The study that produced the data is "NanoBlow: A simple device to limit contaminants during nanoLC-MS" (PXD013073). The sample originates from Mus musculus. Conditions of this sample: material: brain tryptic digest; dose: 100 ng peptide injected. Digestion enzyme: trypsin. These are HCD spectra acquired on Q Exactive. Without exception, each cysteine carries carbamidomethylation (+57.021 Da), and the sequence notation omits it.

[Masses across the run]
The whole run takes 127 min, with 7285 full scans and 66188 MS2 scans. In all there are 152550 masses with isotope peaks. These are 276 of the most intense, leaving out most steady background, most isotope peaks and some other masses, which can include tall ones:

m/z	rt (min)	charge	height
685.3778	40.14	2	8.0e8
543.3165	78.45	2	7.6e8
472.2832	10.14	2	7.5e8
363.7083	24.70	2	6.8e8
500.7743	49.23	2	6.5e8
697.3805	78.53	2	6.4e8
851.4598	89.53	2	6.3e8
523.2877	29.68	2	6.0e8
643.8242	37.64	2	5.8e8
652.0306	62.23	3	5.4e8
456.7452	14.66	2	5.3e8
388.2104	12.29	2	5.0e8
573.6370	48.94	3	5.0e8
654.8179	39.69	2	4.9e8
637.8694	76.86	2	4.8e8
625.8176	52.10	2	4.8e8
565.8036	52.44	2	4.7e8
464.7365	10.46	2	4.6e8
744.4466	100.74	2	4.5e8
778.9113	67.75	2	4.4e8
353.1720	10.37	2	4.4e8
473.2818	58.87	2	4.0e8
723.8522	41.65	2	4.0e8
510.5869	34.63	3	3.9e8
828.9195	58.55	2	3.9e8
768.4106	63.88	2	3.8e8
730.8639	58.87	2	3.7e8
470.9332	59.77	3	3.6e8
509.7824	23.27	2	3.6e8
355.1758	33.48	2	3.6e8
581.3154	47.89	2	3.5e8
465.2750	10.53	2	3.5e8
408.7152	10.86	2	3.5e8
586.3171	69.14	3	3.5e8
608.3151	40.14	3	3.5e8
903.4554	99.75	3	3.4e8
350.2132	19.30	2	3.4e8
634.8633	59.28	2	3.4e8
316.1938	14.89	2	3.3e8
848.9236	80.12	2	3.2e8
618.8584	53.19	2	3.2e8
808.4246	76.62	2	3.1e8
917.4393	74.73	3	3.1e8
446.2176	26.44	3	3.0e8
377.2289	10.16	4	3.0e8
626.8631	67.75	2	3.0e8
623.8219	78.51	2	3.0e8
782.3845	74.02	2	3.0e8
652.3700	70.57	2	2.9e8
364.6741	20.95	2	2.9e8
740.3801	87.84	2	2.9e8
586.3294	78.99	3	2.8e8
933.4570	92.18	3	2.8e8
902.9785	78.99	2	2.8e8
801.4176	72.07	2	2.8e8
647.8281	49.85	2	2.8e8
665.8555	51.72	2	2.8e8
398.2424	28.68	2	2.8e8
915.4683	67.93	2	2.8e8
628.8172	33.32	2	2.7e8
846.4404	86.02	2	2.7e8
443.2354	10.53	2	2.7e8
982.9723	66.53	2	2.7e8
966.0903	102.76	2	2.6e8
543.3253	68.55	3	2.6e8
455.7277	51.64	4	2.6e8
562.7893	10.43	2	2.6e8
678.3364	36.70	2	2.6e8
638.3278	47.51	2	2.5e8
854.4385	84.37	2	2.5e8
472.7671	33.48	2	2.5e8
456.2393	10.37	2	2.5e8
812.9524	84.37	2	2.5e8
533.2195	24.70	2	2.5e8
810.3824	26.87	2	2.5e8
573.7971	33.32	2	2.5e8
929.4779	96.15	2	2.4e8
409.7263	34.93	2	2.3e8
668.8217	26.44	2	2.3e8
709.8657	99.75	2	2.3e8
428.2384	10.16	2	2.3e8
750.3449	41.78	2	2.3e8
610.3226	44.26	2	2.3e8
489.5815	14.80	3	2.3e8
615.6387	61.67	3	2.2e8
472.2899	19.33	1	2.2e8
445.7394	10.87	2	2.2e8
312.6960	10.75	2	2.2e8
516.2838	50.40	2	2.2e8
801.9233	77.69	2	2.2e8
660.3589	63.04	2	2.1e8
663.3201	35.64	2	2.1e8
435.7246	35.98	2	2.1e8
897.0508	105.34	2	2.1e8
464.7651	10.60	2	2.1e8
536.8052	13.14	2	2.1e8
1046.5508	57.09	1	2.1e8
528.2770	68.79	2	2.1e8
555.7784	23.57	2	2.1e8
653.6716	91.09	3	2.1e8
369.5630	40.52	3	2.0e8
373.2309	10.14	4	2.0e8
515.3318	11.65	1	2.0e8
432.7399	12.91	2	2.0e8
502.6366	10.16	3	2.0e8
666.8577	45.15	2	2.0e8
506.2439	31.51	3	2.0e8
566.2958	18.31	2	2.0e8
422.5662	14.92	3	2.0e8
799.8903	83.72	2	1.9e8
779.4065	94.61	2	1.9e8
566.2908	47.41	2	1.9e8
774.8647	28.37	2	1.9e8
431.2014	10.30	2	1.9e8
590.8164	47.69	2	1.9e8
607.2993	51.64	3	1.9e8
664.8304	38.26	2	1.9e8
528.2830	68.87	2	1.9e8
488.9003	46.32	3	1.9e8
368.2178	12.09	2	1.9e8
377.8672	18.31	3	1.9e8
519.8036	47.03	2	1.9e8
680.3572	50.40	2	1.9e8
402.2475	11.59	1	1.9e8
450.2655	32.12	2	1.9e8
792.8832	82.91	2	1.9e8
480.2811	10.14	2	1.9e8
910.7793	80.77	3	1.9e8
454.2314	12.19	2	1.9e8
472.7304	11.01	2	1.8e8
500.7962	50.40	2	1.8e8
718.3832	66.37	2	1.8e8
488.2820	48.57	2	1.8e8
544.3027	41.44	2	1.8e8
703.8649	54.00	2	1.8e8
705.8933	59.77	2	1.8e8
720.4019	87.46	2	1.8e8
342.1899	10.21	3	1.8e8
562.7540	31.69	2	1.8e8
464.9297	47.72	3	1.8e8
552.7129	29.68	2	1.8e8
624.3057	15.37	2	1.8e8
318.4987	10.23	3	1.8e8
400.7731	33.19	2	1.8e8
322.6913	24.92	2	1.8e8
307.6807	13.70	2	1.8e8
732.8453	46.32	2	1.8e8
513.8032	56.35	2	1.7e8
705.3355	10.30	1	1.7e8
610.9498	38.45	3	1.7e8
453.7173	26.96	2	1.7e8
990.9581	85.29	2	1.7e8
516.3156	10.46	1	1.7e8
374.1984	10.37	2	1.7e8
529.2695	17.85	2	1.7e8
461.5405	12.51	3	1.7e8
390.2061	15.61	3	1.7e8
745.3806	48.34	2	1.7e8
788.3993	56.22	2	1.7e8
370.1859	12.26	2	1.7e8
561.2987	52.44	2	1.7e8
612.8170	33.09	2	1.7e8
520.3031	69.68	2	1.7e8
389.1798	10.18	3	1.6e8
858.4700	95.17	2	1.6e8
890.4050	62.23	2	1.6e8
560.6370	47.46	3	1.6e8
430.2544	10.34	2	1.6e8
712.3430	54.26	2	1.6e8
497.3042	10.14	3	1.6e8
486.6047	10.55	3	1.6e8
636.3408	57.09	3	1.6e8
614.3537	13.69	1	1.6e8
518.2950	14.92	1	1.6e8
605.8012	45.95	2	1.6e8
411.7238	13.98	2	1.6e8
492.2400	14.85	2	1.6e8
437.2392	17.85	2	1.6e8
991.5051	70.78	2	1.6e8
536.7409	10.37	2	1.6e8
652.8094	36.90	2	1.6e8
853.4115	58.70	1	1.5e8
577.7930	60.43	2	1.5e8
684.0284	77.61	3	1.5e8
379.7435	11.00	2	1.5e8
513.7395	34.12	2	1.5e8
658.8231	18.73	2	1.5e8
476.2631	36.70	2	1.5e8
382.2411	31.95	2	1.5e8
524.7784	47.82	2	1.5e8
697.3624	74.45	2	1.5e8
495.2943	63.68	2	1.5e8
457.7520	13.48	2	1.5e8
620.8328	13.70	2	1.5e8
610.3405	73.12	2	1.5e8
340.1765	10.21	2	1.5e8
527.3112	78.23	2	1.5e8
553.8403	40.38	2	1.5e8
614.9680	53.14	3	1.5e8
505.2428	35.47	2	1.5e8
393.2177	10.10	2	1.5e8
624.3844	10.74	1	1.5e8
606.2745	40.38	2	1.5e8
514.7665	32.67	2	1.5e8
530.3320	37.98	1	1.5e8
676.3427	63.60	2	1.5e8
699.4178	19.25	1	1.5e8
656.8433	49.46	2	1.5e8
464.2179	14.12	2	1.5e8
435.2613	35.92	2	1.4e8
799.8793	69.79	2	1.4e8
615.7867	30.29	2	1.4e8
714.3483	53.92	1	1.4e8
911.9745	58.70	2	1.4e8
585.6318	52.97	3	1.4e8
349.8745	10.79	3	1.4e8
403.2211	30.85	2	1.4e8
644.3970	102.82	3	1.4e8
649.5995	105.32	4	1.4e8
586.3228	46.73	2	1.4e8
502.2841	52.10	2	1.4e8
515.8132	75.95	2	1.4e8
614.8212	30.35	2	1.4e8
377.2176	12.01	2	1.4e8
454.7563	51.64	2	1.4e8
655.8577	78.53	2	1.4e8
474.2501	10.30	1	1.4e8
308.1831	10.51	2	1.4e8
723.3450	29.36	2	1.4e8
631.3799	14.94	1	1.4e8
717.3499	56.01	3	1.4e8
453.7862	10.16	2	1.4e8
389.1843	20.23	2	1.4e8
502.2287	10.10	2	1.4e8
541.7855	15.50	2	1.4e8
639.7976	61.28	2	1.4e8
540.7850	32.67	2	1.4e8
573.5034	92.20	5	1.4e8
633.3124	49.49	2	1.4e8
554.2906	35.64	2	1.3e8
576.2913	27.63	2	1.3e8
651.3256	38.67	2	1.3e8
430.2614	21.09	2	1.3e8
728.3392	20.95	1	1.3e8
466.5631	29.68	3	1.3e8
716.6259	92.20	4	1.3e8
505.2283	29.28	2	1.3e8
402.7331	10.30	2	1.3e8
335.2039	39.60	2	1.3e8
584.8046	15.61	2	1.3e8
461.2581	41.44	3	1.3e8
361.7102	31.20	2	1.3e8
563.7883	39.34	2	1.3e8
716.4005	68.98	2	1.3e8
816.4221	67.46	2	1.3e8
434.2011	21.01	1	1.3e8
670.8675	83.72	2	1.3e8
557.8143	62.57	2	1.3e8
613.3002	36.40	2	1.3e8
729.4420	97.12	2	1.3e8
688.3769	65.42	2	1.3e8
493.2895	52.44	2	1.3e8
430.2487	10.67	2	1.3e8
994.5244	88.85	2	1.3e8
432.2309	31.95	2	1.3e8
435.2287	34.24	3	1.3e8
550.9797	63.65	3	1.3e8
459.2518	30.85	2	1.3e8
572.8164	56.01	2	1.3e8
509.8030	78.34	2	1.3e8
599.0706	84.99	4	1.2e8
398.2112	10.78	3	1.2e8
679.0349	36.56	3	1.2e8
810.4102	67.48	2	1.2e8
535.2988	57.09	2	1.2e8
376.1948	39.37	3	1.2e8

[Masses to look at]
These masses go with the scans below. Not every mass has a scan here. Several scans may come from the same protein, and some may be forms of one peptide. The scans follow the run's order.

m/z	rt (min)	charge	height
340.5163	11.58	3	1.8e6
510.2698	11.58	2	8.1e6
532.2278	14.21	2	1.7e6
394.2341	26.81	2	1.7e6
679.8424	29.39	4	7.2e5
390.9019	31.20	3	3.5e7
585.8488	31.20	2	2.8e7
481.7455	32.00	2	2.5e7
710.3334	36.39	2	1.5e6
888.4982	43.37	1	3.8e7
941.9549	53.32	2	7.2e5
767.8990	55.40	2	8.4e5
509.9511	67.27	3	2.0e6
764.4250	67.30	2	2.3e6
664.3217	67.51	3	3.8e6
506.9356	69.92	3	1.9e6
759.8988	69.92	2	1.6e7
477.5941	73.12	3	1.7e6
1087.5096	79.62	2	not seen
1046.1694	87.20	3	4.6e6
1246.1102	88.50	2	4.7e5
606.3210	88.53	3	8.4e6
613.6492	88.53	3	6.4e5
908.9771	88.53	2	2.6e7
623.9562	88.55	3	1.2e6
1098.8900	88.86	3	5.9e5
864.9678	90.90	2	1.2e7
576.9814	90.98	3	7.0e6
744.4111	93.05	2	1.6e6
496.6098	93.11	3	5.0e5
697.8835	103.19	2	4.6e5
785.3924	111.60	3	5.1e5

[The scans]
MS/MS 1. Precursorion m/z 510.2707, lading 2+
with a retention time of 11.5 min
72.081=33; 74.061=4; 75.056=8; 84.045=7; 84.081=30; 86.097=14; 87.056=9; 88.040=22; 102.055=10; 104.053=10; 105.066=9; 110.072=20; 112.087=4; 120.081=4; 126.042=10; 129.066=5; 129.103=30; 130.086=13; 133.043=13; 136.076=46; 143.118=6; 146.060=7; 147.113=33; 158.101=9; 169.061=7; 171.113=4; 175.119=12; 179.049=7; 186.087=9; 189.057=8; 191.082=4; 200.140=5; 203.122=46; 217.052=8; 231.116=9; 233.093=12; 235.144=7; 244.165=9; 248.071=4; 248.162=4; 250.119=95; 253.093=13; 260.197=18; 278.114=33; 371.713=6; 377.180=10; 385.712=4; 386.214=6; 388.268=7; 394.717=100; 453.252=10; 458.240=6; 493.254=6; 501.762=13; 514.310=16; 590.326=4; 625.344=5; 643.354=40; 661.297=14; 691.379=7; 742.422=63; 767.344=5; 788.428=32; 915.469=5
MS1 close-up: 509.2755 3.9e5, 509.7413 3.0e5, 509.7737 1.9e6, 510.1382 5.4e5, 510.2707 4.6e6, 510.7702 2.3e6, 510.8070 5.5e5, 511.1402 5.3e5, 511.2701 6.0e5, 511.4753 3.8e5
Best candidate: NYVENRPK
Assignment confidence: 99%
Source protein: Mitogen-activated protein kinase 10 (Mapk10, Q61831) (or a close relative)
Fragment matches: 72.081 V immonium; 84.045 E-H2O immonium; 84.081 K-NH3 immonium; 87.056 a1; 102.055 E immonium; 112.087 R-NH3 immonium; 129.103 y1-H2O; 130.086 y1-NH3; 136.076 Y immonium; 147.113 y1; 244.165 y2; 250.119 a2; 278.114 b2; 371.713 y6 2+; 377.180 b3; 514.310 y4; 625.344 y5-H2O; 643.354 y5; 742.422 y6

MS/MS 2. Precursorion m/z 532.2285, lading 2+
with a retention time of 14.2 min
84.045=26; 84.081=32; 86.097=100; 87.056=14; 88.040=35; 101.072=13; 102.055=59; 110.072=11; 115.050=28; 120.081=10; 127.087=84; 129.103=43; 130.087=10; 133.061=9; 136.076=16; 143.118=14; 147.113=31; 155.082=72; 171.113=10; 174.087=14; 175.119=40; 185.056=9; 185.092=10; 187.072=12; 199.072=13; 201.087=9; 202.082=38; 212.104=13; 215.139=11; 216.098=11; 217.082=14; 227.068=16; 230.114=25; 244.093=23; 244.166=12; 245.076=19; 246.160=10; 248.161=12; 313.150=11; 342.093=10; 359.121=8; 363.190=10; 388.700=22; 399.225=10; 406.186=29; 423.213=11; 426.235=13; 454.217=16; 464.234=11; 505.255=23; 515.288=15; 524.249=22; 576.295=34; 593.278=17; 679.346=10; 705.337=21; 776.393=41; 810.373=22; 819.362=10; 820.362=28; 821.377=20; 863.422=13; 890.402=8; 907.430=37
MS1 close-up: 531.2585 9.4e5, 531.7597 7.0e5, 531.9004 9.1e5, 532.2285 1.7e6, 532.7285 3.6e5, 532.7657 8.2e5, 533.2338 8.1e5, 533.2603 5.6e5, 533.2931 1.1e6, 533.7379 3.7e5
Best candidate: GGEDEAVCAR
Assignment confidence: 99%
Source protein: Microtubule-associated protein 1S (Map1s, Q8C052)
Fragment matches: 84.045 E-H2O immonium; 87.056 a2; 88.040 D immonium; 102.055 E immonium; 115.050 b2; 175.119 y1; 216.098 a3; 244.093 b3; 246.160 y2; 359.121 b4; 406.186 y3; 505.255 y4; 576.295 y5; 705.337 y6; 820.362 y7

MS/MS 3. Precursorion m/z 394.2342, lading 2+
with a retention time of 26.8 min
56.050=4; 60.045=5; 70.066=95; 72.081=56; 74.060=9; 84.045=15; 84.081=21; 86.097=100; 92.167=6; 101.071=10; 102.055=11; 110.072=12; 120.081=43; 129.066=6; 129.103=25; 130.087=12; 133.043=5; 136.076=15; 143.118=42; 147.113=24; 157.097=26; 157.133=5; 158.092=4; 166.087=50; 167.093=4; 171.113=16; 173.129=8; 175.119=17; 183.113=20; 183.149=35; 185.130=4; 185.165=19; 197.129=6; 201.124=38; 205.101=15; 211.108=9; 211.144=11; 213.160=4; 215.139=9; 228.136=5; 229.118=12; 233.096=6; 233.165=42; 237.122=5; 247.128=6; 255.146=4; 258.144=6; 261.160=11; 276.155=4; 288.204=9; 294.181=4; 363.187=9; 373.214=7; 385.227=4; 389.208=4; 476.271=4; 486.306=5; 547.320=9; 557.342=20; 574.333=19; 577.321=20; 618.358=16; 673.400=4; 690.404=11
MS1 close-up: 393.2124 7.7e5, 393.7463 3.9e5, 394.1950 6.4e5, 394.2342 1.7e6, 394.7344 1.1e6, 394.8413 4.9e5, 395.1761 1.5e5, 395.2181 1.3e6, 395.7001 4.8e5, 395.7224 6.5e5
Best candidate: PLTLSEK
Assignment confidence: 90%
Source protein: Aconitate hydratase, mitochondrial (Aco2, Q99KI0)
Fragment matches: 60.045 S immonium; 70.066 P immonium; 74.060 T immonium; 84.045 E-H2O immonium; 84.081 K-NH3 immonium; 86.097 L/I immonium; 102.055 E immonium; 129.103 y1-H2O; 130.087 y1-NH3; 147.113 y1; 183.149 a2; 211.144 b2; 258.144 y2-H2O; 276.155 y2; 294.181 b3-H2O; 363.187 y3; 385.227 precursor-H2O 2+; 476.271 y4; 577.321 y5; 690.404 y6

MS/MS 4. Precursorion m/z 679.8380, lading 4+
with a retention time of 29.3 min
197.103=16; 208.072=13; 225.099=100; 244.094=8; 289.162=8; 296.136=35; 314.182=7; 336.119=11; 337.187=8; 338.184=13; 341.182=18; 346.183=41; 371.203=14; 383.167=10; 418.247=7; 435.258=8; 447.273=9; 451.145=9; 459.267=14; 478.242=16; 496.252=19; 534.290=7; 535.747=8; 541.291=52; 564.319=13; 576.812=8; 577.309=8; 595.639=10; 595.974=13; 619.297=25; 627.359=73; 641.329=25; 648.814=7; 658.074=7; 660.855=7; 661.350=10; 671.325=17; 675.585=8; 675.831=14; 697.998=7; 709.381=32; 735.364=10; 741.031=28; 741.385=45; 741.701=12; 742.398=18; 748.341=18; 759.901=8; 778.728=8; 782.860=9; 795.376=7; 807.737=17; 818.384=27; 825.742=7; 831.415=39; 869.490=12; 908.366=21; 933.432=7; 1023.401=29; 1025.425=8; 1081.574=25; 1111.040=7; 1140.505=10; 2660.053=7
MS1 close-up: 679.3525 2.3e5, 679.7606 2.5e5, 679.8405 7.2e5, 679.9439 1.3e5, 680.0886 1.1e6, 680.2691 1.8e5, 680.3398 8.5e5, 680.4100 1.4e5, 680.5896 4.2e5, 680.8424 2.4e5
Best candidate: SHASLPSDHHETPPAAPDKNPQNIR
Assignment confidence: 99%
Source protein: Neural cell adhesion molecule L1-like protein (Chl1, P70232)
Fragment matches: 197.103 a2; 225.099 b2; 296.136 b3; 314.182 y5 2+; 337.187 int(PPAA); 341.182 int(PDK); 371.203 y6 2+; 383.167 b4; 478.242 b5-H2O; 496.252 b5; 541.291 y9 2+; 576.812 y10 2+; 577.309 y10 2+ M+1; 595.639 y16 3+; 595.974 y16 3+ M+1; 627.359 y5; 641.329 y17 3+; 658.074 y24 4+; 660.855 y12 2+; 675.585 precursor-NH3 4+; 675.831 precursor-NH3 4+ M+1; 709.381 y13 2+; 741.031 y20 3+; 759.901 y14 2+; 778.728 y21 3+; 782.860 b15 2+; 807.737 y22 3+; 818.384 b16 2+; 831.415 y23 3+; 869.490 y7; 1081.574 y9; 1111.040 y20 2+

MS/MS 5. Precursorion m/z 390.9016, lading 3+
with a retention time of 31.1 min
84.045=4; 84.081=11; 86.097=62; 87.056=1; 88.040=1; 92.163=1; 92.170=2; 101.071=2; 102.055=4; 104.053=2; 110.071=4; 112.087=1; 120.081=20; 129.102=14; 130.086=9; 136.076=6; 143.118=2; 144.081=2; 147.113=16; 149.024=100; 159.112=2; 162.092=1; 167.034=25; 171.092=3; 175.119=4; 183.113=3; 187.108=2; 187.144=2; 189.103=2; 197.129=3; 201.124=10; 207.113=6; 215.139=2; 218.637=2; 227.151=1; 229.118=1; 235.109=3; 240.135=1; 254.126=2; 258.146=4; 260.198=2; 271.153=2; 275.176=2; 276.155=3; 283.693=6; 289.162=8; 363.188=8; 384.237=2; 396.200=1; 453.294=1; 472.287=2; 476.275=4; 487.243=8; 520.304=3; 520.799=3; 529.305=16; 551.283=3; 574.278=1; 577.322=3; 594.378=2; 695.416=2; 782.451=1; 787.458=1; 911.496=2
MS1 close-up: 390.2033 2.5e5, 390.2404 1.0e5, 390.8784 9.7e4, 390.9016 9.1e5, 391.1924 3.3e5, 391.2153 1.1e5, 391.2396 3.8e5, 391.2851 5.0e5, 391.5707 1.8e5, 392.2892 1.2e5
Against scan 3, the neutral mass is about 383.23 Da heavier. Recurring here: that scan's y1, y2, y3, y4 and y5. Shifted by that mass: scan 3's b2 to 594.378 (b5 here).
Best candidate: LNRPLTLSEK
Assignment confidence: 99%
Source protein: Aconitate hydratase, mitochondrial (Aco2, Q99KI0)
Fragment matches: 84.045 E-H2O immonium; 84.081 K-NH3 immonium; 86.097 L/I immonium; 87.056 N immonium; 102.055 E immonium; 112.087 R-NH3 immonium; 129.102 y1-H2O; 130.086 y1-NH3; 147.113 y1; 258.146 y2-H2O; 276.155 y2; 289.162 y5 2+; 363.188 y3; 384.237 b3; 472.287 y8 2+; 476.275 y4; 520.304 y9-H2O 2+; 520.799 y9-NH3 2+; 529.305 y9 2+; 577.322 y5; 594.378 b5; 695.416 b6; 787.458 y7

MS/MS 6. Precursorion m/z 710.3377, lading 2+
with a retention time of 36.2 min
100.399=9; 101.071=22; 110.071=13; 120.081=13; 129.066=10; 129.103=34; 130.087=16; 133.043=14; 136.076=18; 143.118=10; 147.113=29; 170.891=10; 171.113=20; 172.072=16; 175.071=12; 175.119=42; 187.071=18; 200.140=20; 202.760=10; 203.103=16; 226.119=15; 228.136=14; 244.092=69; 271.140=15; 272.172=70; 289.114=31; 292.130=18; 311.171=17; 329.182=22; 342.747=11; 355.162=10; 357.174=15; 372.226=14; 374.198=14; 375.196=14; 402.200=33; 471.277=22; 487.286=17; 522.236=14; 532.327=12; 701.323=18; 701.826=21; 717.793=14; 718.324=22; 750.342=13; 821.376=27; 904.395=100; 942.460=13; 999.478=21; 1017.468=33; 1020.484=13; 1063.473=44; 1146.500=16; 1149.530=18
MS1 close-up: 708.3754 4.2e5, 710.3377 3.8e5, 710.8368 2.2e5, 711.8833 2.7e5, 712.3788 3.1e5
Best candidate: ADGLGGQADLM[Oxidation]AER
Assignment confidence: 99%
Source protein: Synaptic vesicle glycoprotein 2B (Sv2b, Q8BG39)
Fragment matches: 101.071 Q immonium; 175.119 y1; 187.071 b2; 228.136 int(GLG); 244.092 b3; 329.182 a4; 357.174 b4; 375.196 y3; 522.236 y4; 701.323 precursor-H2O 2+; 701.826 precursor-NH3 2+; 750.342 y6; 821.376 y7; 942.460 y9-CH4SO; 999.478 y10-CH4SO; 1063.473 y10

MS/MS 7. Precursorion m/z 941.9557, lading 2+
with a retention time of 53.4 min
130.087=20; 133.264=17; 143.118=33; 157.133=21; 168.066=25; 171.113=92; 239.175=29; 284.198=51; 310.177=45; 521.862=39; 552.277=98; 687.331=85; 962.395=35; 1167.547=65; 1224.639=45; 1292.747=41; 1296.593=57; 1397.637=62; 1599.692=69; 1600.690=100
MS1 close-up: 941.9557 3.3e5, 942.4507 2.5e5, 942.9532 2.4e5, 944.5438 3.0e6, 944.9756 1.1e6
Best candidate: VAISDTEDCVQLNQYK
Assignment confidence: 90%
Source protein: Calcium/calmodulin-dependent protein kinase kinase 1 (Camkk1, Q8VBY2)
Fragment matches: 130.087 y1-NH3; 143.118 a2; 171.113 b2; 284.198 b3; 310.177 y2; 552.277 y4; 1167.547 y9; 1296.593 y10; 1397.637 y11; 1599.692 y13; 1600.690 y13 M+1

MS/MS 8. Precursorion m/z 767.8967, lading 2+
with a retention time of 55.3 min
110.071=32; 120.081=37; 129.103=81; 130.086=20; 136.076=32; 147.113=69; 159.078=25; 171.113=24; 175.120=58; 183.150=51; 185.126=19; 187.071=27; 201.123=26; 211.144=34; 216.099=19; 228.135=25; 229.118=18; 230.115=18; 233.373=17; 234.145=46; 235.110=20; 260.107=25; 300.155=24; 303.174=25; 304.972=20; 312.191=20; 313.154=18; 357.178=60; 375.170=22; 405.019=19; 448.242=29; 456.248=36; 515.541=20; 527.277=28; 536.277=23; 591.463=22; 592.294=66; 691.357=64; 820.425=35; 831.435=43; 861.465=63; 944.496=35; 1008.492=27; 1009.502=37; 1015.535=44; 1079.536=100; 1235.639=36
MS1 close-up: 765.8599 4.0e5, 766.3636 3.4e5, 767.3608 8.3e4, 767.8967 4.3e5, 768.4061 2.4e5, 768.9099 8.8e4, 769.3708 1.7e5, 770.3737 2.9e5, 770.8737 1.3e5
Best candidate: ADIGVAM[Oxidation]GIVGSDVSK
Assignment confidence: 99%
Source protein: Sodium/potassium-transporting ATPase subunit alpha-1 (Atp1a1, Q8VDN2)
Fragment matches: 129.103 y1-H2O; 130.086 y1-NH3; 147.113 y1; 159.078 a2; 171.113 int(IG); 187.071 b2; 201.123 int(DI-CO); 228.135 int(GVA); 229.118 int(DI); 234.145 y2; 300.155 b3; 357.178 b4; 375.170 int(GVAM[Oxidation]); 448.242 y4; 456.248 b5; 527.277 b6; 592.294 y6; 691.357 y7; 861.465 y9; 1008.492 y10; 1015.535 y11-CH4SO; 1079.536 y11; 1235.639 y13

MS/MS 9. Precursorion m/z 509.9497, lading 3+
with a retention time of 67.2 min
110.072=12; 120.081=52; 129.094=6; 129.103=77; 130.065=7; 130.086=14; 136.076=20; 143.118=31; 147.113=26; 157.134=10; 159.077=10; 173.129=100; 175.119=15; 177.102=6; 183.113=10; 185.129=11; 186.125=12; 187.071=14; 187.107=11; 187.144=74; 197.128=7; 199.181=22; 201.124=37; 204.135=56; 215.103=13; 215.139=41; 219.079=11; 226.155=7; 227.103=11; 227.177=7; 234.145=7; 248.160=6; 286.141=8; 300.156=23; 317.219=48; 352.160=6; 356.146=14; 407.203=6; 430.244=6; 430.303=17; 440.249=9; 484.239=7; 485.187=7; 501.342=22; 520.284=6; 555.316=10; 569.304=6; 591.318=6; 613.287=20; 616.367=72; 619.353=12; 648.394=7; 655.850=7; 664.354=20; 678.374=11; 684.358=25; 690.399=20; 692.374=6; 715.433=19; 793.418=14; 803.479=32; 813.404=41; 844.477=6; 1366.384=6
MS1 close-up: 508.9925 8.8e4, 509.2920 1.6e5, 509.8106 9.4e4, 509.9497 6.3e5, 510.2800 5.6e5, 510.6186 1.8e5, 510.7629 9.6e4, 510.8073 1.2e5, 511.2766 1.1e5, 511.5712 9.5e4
Best candidate: SLKPEEEVDALLGK
Assignment confidence: 99%
Source protein: Synaptotagmin-2 (Syt2, P46097)
Fragment matches: 129.103 y1-H2O; 130.086 y1-NH3; 147.113 y1; 157.134 int(AL-CO); 159.077 int(DA-CO); 173.129 a2; 183.113 b2-H2O; 185.129 int(AL); 186.125 y2-H2O; 187.071 int(DA); 187.107 y2-NH3; 199.181 int(LL-CO); 201.124 b2; 204.135 y2; 215.103 int(VD); 226.155 int(KP); 227.103 int(PE); 227.177 int(LL); 286.141 int(VDA); 300.156 int(DAL); 317.219 y3; 356.146 int(PEE); 407.203 b7 2+; 430.303 y4; 484.239 int(KPEE); 485.187 int(PEEE); 501.342 y5; 555.316 b5; 616.367 y6; 655.850 y12-NH3 2+; 664.354 y12 2+; 684.358 b6; 715.433 y7; 813.404 b7; 844.477 y8

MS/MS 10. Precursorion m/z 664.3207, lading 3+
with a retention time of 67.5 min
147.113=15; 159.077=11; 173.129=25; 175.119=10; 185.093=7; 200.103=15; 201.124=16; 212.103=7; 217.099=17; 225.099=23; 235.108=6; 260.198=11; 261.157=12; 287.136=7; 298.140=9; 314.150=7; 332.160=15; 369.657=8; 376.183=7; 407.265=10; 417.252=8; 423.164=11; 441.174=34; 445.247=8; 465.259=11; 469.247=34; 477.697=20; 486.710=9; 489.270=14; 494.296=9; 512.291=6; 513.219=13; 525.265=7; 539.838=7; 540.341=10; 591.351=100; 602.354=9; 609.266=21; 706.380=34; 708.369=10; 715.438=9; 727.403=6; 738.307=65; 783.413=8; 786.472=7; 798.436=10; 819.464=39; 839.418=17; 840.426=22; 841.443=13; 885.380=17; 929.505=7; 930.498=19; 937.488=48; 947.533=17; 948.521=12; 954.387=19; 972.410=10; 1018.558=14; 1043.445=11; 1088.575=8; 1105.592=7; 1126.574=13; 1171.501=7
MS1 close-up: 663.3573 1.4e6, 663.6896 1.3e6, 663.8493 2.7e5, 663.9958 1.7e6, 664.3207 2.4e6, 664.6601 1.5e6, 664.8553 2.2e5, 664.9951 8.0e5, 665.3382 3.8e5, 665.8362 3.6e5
Best candidate: SHSEPAEFSAQLDPSFIK isolated at M+1
Assignment confidence: 90%
Source protein: 3-mercaptopyruvate sulfurtransferase (Mpst, Q99J99)
Fragment matches: 147.113 y1; 159.077 int(SA); 185.093 int(PS); 200.103 int(AQ); 217.099 int(FS-H2O); 225.099 b2; 235.108 int(FS); 260.198 y2; 287.136 int(SAQ); 298.140 int(EPA); 314.150 int(PSF-H2O); 332.160 int(PSF); 369.657 b7 2+; 407.265 y3; 423.164 b4-H2O; 441.174 b4; 445.247 int(PSFI); 465.259 y8-H2O 2+; 477.697 b9-H2O 2+; 486.710 b9 2+; 494.296 y4; 513.219 b10-H2O 2+; 591.351 y5; 609.266 b6; 706.380 y6; 738.307 b7; 819.464 y7; 885.380 b8; 929.505 y8-H2O; 930.498 y8-NH3; 972.410 b9; 1018.558 y9; 1043.445 b10; 1088.575 y10-NH3; 1105.592 y10; 1171.501 b11

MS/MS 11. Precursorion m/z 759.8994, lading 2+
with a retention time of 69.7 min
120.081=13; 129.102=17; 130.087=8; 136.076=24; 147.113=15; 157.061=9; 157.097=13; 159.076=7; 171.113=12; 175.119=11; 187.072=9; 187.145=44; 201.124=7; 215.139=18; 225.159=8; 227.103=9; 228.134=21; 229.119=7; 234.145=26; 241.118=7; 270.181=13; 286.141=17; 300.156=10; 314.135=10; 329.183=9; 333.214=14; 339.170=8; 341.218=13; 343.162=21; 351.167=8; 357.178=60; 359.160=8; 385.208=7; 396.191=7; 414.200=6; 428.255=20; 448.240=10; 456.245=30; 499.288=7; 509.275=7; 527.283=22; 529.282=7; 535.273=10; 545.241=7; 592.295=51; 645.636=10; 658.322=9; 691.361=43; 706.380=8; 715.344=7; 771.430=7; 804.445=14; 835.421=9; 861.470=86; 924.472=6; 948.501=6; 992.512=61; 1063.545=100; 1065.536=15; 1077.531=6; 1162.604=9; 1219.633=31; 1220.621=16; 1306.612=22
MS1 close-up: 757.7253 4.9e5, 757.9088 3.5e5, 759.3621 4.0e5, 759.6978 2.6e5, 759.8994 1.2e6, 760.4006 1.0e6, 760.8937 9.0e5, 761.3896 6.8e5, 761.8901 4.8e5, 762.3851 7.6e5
Compared with scan 8, this peptide measures about 15.99 Da lighter. The peaks in common include that scan's b5, b6, y1, y2, y4, y6, y7 and y9. Moved by the same mass: scan 8's y10 to 992.512, y11 to 1063.545, y13 to 1219.633.
Best candidate: ADIGVAMGIVGSDVSK
Assignment confidence: 99%
Source protein: Sodium/potassium-transporting ATPase subunit alpha-1 (Atp1a1, Q8VDN2)
Fragment matches: 129.102 y1-H2O; 130.087 y1-NH3; 147.113 y1; 157.097 int(GV); 159.076 a2; 171.113 int(IG); 187.072 b2; 201.124 int(DI-CO); 228.134 int(GVA); 229.119 int(DI); 234.145 y2; 270.181 int(IGV); 286.141 int(DIG); 300.156 b3; 333.214 y3; 339.170 b4-H2O; 341.218 int(IGVA); 357.178 b4; 385.208 int(DIGV); 448.240 y4; 456.245 b5; 499.288 a6; 509.275 b6-H2O; 527.283 b6; 535.273 y5; 592.295 y6; 658.322 b7; 691.361 y7; 715.344 b8; 804.445 y8; 861.470 y9; 992.512 y10; 1063.545 y11; 1162.604 y12; 1219.633 y13
Probable second peptide in the scan: TLNDELEIIEGM[Oxidation]K (2+), giving 215.139 b2; 329.183 b3; 351.167 y3; 706.380 y6; 835.421 y7; 948.501 y8

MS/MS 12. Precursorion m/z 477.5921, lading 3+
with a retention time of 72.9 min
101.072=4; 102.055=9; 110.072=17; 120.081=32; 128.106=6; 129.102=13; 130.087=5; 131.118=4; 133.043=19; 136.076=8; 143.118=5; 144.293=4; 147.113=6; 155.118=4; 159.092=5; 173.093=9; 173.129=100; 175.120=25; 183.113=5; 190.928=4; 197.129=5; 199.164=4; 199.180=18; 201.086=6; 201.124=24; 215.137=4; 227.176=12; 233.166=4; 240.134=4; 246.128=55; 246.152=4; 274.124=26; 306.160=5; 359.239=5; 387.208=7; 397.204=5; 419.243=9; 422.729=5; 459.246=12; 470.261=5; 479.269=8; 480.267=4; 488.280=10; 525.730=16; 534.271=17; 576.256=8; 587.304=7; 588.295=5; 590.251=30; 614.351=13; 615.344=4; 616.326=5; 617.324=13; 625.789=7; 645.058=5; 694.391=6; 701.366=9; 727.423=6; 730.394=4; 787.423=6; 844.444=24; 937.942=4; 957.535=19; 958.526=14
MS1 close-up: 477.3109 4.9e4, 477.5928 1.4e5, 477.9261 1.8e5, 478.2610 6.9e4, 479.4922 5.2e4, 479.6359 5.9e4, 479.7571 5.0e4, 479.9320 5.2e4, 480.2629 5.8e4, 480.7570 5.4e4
Best candidate: SICLLGSLQFHR
Assignment confidence: 99%
Source protein: Regulator of G-protein signaling 7-binding protein (Rgs7bp, Q8BQP9)
Fragment matches: 101.072 Q immonium; 110.072 H immonium; 120.081 F immonium; 133.043 C(cam) immonium; 173.129 a2; 175.120 y1; 183.113 b2-H2O; 201.124 b2; 387.208 int(ICL); 422.729 y7 2+; 459.246 y3; 470.261 y8-H2O 2+; 479.269 y8 2+; 587.304 y4; 787.423 y6; 844.444 b8; 957.535 y8

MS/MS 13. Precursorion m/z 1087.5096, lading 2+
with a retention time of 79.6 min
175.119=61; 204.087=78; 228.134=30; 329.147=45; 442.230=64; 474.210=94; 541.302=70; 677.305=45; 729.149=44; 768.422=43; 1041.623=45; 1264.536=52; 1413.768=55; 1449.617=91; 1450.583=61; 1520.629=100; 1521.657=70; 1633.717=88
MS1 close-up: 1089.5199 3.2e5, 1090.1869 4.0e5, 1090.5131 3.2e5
Best candidate: DVGGIVLANACGPCIGQW[Oxidation]DR
Assignment confidence: 35%
Source protein: Aconitate hydratase, mitochondrial (Aco2, Q99KI0), if the peptide is right
Fragment matches: 175.119 y1; 228.134 int(GGI); 329.147 b4; 442.230 b5; 474.210 y3-H2O; 541.302 b6; 677.305 y5; 1264.536 y10; 1449.617 y12; 1520.629 y13; 1633.717 y14

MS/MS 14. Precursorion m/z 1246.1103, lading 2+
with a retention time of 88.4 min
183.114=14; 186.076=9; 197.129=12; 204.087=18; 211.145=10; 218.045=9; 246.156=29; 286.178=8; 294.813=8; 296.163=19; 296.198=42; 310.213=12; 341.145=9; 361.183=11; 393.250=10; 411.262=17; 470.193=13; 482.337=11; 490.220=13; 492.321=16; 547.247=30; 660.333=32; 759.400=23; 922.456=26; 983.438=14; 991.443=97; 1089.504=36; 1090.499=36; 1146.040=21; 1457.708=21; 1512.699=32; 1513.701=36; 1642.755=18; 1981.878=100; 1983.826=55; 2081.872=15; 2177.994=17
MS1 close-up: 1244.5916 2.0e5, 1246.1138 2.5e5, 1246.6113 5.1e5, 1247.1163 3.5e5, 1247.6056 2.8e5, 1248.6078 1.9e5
Best candidate: VTLPVPDQEGQEEFYVLGEDAR
Assignment confidence: 99%
Source protein: UBX domain-containing protein 6 (Ubxn6, Q99PL6)
Fragment matches: 183.114 b2-H2O; 197.129 int(PV); 211.145 int(LP); 246.156 y2; 296.198 b3-H2O; 310.213 int(LPV); 341.145 int(PDQ); 361.183 y3; 393.250 b4-H2O; 411.262 b4; 492.321 b5-H2O; 547.247 y5; 660.333 y6; 759.400 y7; 922.456 y8; 991.443 y17 2+; 1089.504 y19 2+; 1146.040 y20 2+; 1512.699 y13; 1513.701 y13 M+1; 1981.878 y17; 2177.994 y19

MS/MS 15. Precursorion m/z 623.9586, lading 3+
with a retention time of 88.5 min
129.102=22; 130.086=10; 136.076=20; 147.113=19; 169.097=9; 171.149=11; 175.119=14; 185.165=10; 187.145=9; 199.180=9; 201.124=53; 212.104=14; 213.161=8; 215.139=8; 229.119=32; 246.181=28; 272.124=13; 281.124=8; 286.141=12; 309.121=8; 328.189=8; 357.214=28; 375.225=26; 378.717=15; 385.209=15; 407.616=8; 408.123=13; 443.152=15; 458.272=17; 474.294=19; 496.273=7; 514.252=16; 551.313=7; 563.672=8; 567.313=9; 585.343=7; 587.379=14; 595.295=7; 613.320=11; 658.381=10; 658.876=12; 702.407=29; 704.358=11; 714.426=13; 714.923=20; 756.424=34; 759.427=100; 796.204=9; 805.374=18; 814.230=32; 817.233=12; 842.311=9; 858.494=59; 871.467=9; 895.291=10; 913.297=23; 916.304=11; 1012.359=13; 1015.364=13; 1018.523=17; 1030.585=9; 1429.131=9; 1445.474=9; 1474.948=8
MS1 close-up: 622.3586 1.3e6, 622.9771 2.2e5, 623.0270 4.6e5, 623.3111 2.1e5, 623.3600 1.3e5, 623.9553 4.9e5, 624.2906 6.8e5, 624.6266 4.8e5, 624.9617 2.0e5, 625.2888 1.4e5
Best candidate: MSINAEDVVVGDLVEVK and an iron(III) ion in place of three protons (+52.911 Da), position not fixed by the fragments
Assignment confidence: 90%
Source protein: Sodium/potassium-transporting ATPase subunit alpha-1 (Atp1a1, Q8VDN2)
Fragment matches: 129.102 y1-H2O; 130.086 y1-NH3; 147.113 y1; 246.181 y2; 272.124 int(VGD); 286.141 int(GDL); 328.189 int(DLV); 357.214 y3-H2O; 375.225 y3; 385.209 int(VGDL); 474.294 y4; 587.379 y5; 702.407 y6; 759.427 y7; 796.204 b7-H2O; 814.230 b7; 858.494 y8; 895.291 b8-H2O; 913.297 b8; 1012.359 b9

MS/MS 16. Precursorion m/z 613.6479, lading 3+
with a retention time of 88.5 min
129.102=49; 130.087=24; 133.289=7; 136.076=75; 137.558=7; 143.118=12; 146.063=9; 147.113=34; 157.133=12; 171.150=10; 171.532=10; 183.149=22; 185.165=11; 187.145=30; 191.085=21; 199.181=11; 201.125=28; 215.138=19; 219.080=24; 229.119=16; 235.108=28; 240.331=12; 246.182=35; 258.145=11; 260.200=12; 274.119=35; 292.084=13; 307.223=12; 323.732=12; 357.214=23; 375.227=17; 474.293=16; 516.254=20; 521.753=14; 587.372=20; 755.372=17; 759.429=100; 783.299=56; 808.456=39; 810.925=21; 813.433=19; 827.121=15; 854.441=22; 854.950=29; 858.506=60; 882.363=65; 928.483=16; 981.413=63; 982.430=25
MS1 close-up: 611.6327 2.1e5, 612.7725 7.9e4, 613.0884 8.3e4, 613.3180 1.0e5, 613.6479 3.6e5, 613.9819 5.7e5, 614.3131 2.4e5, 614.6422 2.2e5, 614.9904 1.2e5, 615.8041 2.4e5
Relative to scan 15, the neutral mass is about 30.93 Da lighter. Recurring here: that scan's y1, y2, y3, y4, y5, y7 and y8. Shifted by that mass: that scan's b7 to 783.299, b8 to 882.363.
Best candidate: MSINAEDVVVGDLVEVK with a sodium ion in place of a proton (+21.982 Da) (unlocalised)
Assignment confidence: 90%
Source protein: Sodium/potassium-transporting ATPase subunit alpha-1 (Atp1a1, Q8VDN2)
Fragment matches: 129.102 y1-H2O; 130.087 y1-NH3; 147.113 y1; 191.085 a2; 201.125 int(SI); 219.080 b2; 229.119 int(DL); 246.182 y2; 357.214 y3-H2O; 375.227 y3; 474.293 y4; 587.372 y5; 759.429 y7; 783.299 b7; 810.925 y15 2+; 854.441 y16 2+; 854.950 y16 2+ M+1; 858.506 y8; 882.363 b8

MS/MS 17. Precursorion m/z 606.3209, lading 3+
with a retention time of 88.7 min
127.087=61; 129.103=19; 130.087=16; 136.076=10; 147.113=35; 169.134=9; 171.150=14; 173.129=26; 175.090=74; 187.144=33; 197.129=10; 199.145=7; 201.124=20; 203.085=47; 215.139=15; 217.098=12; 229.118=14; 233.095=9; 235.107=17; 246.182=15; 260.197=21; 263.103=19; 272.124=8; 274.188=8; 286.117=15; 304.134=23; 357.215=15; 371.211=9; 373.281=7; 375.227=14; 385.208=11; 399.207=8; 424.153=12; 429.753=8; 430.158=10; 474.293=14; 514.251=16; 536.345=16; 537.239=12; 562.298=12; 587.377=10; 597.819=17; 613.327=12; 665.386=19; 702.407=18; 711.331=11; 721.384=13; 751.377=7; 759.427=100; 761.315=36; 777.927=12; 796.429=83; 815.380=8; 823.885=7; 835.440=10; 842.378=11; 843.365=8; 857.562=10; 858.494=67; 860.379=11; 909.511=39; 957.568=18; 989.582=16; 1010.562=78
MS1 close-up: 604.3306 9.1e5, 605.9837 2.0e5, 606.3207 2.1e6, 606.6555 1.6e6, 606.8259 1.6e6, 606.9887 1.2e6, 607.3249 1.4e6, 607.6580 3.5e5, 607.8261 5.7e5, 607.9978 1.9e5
Compared with scan 16, this peptide measures about 21.98 Da lighter. Recurring here: that scan's y1, y2, y3, y4, y5, y7 and y8. Moved by the same mass: scan 16's b7 to 761.315, b8 to 860.379.
Best candidate: MSINAEDVVVGDLVEVK
Assignment confidence: 99%
Source protein: Sodium/potassium-transporting ATPase subunit alpha-1 (Atp1a1, Q8VDN2)
Fragment matches: 129.103 y1-H2O; 130.087 y1-NH3; 147.113 y1; 246.182 y2; 272.124 int(VGD); 357.215 y3-H2O; 371.211 y7-H2O 2+; 375.227 y3; 385.208 int(VGDL); 429.753 y8 2+; 430.158 int(NAED); 474.293 y4; 587.377 y5; 702.407 y6; 759.427 y7; 761.315 b7; 842.378 b8-H2O; 843.365 b8-NH3; 858.494 y8; 860.379 b8; 957.568 y9
Probable second peptide in the scan: AMTLMEYLIK (2+), giving 203.085 b2; 260.197 y2; 304.134 b3; 373.281 y3; 536.345 y4; 665.386 y5; 796.429 y6; 909.511 y7; 1010.562 y8

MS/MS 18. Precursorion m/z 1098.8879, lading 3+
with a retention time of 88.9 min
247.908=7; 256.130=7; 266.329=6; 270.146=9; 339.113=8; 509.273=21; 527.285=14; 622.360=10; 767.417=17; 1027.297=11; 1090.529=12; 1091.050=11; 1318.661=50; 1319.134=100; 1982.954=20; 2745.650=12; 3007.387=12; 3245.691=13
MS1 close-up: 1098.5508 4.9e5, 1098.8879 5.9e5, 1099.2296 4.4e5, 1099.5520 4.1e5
Best candidate: SISVSALPASDSPVPGLSEGLSDSCIPLHTSGR isolated at M+1
Assignment confidence: 45%
Lower-ranked matches: NHGVLHTSVVLLTEM[Oxidation]CERSPDMLAHFRK isolated at M+1 - 5%
Different peptides fit this precursor.
Fragment matches for the leading candidate: 270.146 b3-H2O; 527.285 b6-H2O; 767.417 y7; 1982.954 y19

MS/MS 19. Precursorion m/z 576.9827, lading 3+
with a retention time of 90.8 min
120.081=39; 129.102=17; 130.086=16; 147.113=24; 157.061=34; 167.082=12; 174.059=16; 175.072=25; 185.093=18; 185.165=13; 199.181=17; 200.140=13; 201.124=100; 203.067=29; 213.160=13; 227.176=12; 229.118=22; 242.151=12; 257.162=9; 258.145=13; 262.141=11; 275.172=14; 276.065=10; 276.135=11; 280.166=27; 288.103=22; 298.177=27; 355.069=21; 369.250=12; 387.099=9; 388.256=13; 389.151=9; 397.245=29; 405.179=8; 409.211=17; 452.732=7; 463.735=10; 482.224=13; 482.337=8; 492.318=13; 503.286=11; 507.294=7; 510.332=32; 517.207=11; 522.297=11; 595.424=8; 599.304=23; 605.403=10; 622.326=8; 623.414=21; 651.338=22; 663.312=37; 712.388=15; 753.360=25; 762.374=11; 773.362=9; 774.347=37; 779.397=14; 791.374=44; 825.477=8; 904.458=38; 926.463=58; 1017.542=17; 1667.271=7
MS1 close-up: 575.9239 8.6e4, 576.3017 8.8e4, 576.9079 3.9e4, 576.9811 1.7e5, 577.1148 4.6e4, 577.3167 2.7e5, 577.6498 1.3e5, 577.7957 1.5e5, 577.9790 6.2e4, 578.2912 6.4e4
Best candidate: SDPSIVLLLQCDIQK
Assignment confidence: 99%
Source protein: Visinin-like protein 1 (Vsnl1, P62761)
Fragment matches: 129.102 y1-H2O; 130.086 y1-NH3; 147.113 y1; 175.072 a2; 203.067 b2; 257.162 y2-H2O; 258.145 y2-NH3; 275.172 y2; 280.166 int(PSI-H2O); 298.177 int(PSI); 388.256 y3; 389.151 int(CDI); 397.245 int(PSIV); 452.732 y7 2+; 482.224 b5-H2O; 503.286 y4; 510.332 int(PSIVL); 517.207 int(LQCD); 599.304 b6; 623.414 int(PSIVLL); 663.312 y5; 712.388 b7; 773.362 y6-H2O; 774.347 y6-NH3; 791.374 y6; 825.477 b8; 904.458 y7; 1017.542 y8
Probable second peptide in the scan: DIFQEIFDK (2+), giving 229.118 b2; 262.141 y2; 409.211 y3; 522.297 y4; 651.338 y5; 779.397 y6; 926.463 y7

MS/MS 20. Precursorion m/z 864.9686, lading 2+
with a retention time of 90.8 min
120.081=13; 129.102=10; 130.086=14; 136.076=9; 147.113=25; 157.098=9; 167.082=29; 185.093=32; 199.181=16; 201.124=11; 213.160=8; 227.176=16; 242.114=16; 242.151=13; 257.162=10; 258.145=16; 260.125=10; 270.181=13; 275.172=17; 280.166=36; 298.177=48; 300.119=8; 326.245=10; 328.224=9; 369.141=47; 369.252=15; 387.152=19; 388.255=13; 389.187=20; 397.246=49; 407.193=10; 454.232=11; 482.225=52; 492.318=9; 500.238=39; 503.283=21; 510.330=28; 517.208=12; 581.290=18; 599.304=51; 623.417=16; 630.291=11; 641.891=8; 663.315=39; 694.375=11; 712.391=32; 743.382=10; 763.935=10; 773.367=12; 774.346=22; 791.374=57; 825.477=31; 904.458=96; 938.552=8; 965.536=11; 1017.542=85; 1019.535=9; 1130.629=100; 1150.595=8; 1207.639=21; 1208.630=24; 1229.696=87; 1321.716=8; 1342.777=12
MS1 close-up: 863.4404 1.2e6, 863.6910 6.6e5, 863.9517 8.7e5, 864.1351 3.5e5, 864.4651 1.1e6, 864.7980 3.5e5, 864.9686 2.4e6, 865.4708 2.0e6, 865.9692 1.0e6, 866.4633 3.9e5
Same neutral mass as scan 19, at another charge and at about the same time. Shared peaks include scan 19's y1, y2, y3, y4, y5, y6, y7 and y8.
Best candidate: SDPSIVLLLQCDIQK
Assignment confidence: 99%
Source protein: Visinin-like protein 1 (Vsnl1, P62761)
Fragment matches: 129.102 y1-H2O; 130.086 y1-NH3; 147.113 y1; 157.098 int(PS-CO); 167.082 int(PS-H2O); 185.093 int(PS); 199.181 int(LL-CO); 201.124 int(SI); 213.160 int(IV); 227.176 int(LL); 242.151 int(LQ); 257.162 y2-H2O; 258.145 y2-NH3; 275.172 y2; 280.166 int(PSI-H2O); 298.177 int(PSI); 300.119 b3; 326.245 int(IVL); 369.141 b4-H2O; 387.152 b4; 388.255 y3; 397.246 int(PSIV); 482.225 b5-H2O; 500.238 b5; 503.283 y4; 510.330 int(PSIVL); 517.208 int(LQCD); 581.290 b6-H2O; 599.304 b6; 623.417 int(PSIVLL); 663.315 y5; 694.375 b7-H2O; 712.391 b7; 763.935 y13 2+; 773.367 y6-H2O; 774.346 y6-NH3; 791.374 y6; 825.477 b8; 904.458 y7; 938.552 b9; 1017.542 y8; 1130.629 y9; 1208.630 b11-H2O; 1229.696 y10; 1342.777 y11

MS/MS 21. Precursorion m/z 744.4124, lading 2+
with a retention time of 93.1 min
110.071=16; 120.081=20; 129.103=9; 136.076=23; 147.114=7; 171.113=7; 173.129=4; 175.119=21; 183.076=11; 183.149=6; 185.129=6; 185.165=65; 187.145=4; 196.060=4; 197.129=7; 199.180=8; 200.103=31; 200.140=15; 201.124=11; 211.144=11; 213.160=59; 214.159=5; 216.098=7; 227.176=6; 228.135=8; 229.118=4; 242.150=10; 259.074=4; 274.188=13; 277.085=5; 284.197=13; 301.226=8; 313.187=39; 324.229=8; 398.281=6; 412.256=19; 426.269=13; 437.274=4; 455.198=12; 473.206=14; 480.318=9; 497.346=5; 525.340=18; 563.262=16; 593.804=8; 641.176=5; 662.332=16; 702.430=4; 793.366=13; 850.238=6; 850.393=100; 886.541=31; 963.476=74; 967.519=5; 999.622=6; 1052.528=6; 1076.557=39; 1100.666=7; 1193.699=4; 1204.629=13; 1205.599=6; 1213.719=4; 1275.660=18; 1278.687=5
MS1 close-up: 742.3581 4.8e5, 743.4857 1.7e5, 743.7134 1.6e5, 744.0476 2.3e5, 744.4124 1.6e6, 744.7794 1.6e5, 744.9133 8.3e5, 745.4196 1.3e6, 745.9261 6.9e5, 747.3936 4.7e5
Best candidate: VLAQLLGMVCEVR
Assignment confidence: 99%
Source protein: V-type proton ATPase subunit G 2 (Atp6v1g2, Q9WTT4)
Fragment matches: 171.113 int(LG); 175.119 y1; 185.129 int(LA); 185.165 a2; 199.180 int(LL-CO); 200.103 int(AQ); 201.124 int(EV-CO); 213.160 b2; 227.176 int(LL); 229.118 int(EV); 242.150 int(QL); 274.188 y2; 284.197 b3; 313.187 int(LAQ); 412.256 b4; 426.269 int(LAQL); 497.346 a5; 525.340 b5; 563.262 y4; 593.804 y10-H2O 2+; 662.332 y5; 793.366 y6; 850.393 y7; 963.476 y8; 1076.557 y9; 1204.629 y10; 1275.660 y11

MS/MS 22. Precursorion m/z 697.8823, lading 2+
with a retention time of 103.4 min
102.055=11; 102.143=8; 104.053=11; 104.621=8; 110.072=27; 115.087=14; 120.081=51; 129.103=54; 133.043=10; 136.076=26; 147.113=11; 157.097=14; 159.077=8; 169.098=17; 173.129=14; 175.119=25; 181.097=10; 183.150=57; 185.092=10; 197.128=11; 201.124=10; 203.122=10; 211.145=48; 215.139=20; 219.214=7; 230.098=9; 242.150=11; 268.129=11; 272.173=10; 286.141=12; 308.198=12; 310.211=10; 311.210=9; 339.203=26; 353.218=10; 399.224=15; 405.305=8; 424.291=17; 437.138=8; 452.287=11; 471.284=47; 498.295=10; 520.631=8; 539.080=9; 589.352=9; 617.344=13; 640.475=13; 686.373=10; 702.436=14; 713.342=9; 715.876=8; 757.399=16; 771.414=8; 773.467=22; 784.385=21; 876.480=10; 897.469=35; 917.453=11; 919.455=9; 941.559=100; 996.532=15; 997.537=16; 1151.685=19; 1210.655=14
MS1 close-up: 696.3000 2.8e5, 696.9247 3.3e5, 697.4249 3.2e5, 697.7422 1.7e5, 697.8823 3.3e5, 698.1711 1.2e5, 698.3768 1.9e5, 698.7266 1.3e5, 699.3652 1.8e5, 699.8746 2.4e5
Best candidate: SPTLVIAYLMMR
Assignment confidence: 99%
Source protein: Dual specificity protein phosphatase 3 (Dusp3, Q9D7X3)
Fragment matches: 104.053 M immonium; 136.076 Y immonium; 157.097 a2; 175.119 y1; 185.092 b2; 268.129 b3-H2O; 286.141 b3; 399.224 b4; 498.295 b5; 713.342 y5; 784.385 y6; 897.469 y7; 996.532 y8; 997.537 y8 M+1; 1210.655 y10

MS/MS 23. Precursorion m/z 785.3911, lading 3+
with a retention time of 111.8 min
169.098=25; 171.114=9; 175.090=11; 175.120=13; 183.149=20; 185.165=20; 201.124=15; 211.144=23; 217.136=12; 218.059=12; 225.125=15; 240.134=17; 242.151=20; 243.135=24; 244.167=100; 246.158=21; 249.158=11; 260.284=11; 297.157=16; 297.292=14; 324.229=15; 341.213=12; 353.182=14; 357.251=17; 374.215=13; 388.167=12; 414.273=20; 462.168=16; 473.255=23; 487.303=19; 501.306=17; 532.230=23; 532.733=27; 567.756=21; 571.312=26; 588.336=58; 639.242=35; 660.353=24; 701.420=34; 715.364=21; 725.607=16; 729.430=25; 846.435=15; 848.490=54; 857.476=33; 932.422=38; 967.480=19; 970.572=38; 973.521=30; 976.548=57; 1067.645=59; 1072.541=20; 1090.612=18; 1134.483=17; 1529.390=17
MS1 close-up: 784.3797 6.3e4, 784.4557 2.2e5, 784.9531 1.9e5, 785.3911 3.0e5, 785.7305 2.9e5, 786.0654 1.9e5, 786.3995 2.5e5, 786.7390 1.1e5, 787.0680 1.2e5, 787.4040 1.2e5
Best candidate: VAM[Oxidation]QDATAQMAMLQFISSGLPK
Assignment confidence: 80%
Lower-ranked matches: VAMQDATAQM[Oxidation]AMLQFISSGLPK - 15%
Localization is not certain.
Source protein: Aconitate hydratase, mitochondrial (Aco2, Q99KI0)
Fragment matches for the leading candidate: 171.114 b2; 242.151 y5-H2O 2+; 244.167 y2; 357.251 y3; 414.273 y4; 462.168 int(AM[Oxidation]QD); 501.306 y5; 571.312 y6-NH3; 588.336 y6; 701.420 y7; 848.490 y8; 932.422 b9; 976.548 y9; 1134.483 b11

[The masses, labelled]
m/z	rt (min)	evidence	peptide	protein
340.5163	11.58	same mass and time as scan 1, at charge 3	NYVENRPK	Mapk10 (or a close relative)
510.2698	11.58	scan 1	NYVENRPK	Mapk10 (or a close relative)
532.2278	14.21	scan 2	GGEDEAVCAR	Map1s
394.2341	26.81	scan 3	PLTLSEK	Aco2
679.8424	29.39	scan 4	SHASLPSDHHETPPAAPDKNPQNIR	Chl1
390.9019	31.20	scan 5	LNRPLTLSEK	Aco2
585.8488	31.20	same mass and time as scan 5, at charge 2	LNRPLTLSEK	Aco2
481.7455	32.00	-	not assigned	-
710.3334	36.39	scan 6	ADGLGGQADLM[Oxidation]AER	Sv2b
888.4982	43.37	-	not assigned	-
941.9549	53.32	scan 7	VAISDTEDCVQLNQYK	Camkk1
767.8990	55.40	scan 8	ADIGVAM[Oxidation]GIVGSDVSK	Atp1a1
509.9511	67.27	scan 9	SLKPEEEVDALLGK	Syt2
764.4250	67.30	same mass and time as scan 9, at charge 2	SLKPEEEVDALLGK	Syt2
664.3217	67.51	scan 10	SHSEPAEFSAQLDPSFIK isolated at M+1	Mpst
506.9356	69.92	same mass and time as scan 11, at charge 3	ADIGVAMGIVGSDVSK	Atp1a1
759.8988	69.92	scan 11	ADIGVAMGIVGSDVSK	Atp1a1
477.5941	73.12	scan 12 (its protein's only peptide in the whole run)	SICLLGSLQFHR	Rgs7bp (rests on one peptide)
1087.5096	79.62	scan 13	DVGGIVLANACGPCIGQW[Oxidation]DR (only a guess)	Aco2, if the peptide is right
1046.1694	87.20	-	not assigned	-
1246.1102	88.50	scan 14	VTLPVPDQEGQEEFYVLGEDAR	Ubxn6
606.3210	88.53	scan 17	MSINAEDVVVGDLVEVK	Atp1a1
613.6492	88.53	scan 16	MSINAEDVVVGDLVEVK and a sodium ion in place of a proton (+21.982 Da), position not fixed by the fragments	Atp1a1
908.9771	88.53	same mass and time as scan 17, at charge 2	MSINAEDVVVGDLVEVK	Atp1a1
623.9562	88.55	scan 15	MSINAEDVVVGDLVEVK with an iron(III) ion in place of three protons (+52.911 Da) (unlocalised)	Atp1a1
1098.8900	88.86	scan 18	SISVSALPASDSPVPGLSEGLSDSCIPLHTSGR isolated at M+1 (only a guess)	-
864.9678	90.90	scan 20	SDPSIVLLLQCDIQK	Vsnl1
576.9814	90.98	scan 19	SDPSIVLLLQCDIQK	Vsnl1
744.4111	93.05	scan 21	VLAQLLGMVCEVR	Atp6v1g2
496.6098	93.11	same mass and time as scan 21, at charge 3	VLAQLLGMVCEVR	Atp6v1g2
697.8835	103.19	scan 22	SPTLVIAYLMMR	Dusp3
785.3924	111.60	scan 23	VAM[Oxidation]QDATAQMAMLQFISSGLPK (site uncertain)	Aco2

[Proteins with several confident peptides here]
- Scans 3, 5 and 23: 3 peptides of Aconitate hydratase, mitochondrial (Aco2, Q99KI0). These scans cover residues 59-68 and 96-117 of its 780 residues. Scan 13 may belong here too.
- Scans 8, 11, 15, 16 and 17: 2 peptides of Sodium/potassium-transporting ATPase subunit alpha-1 (Atp1a1, Q8VDN2). These scans cover residues 178-194 and 728-743 of its 1023 residues.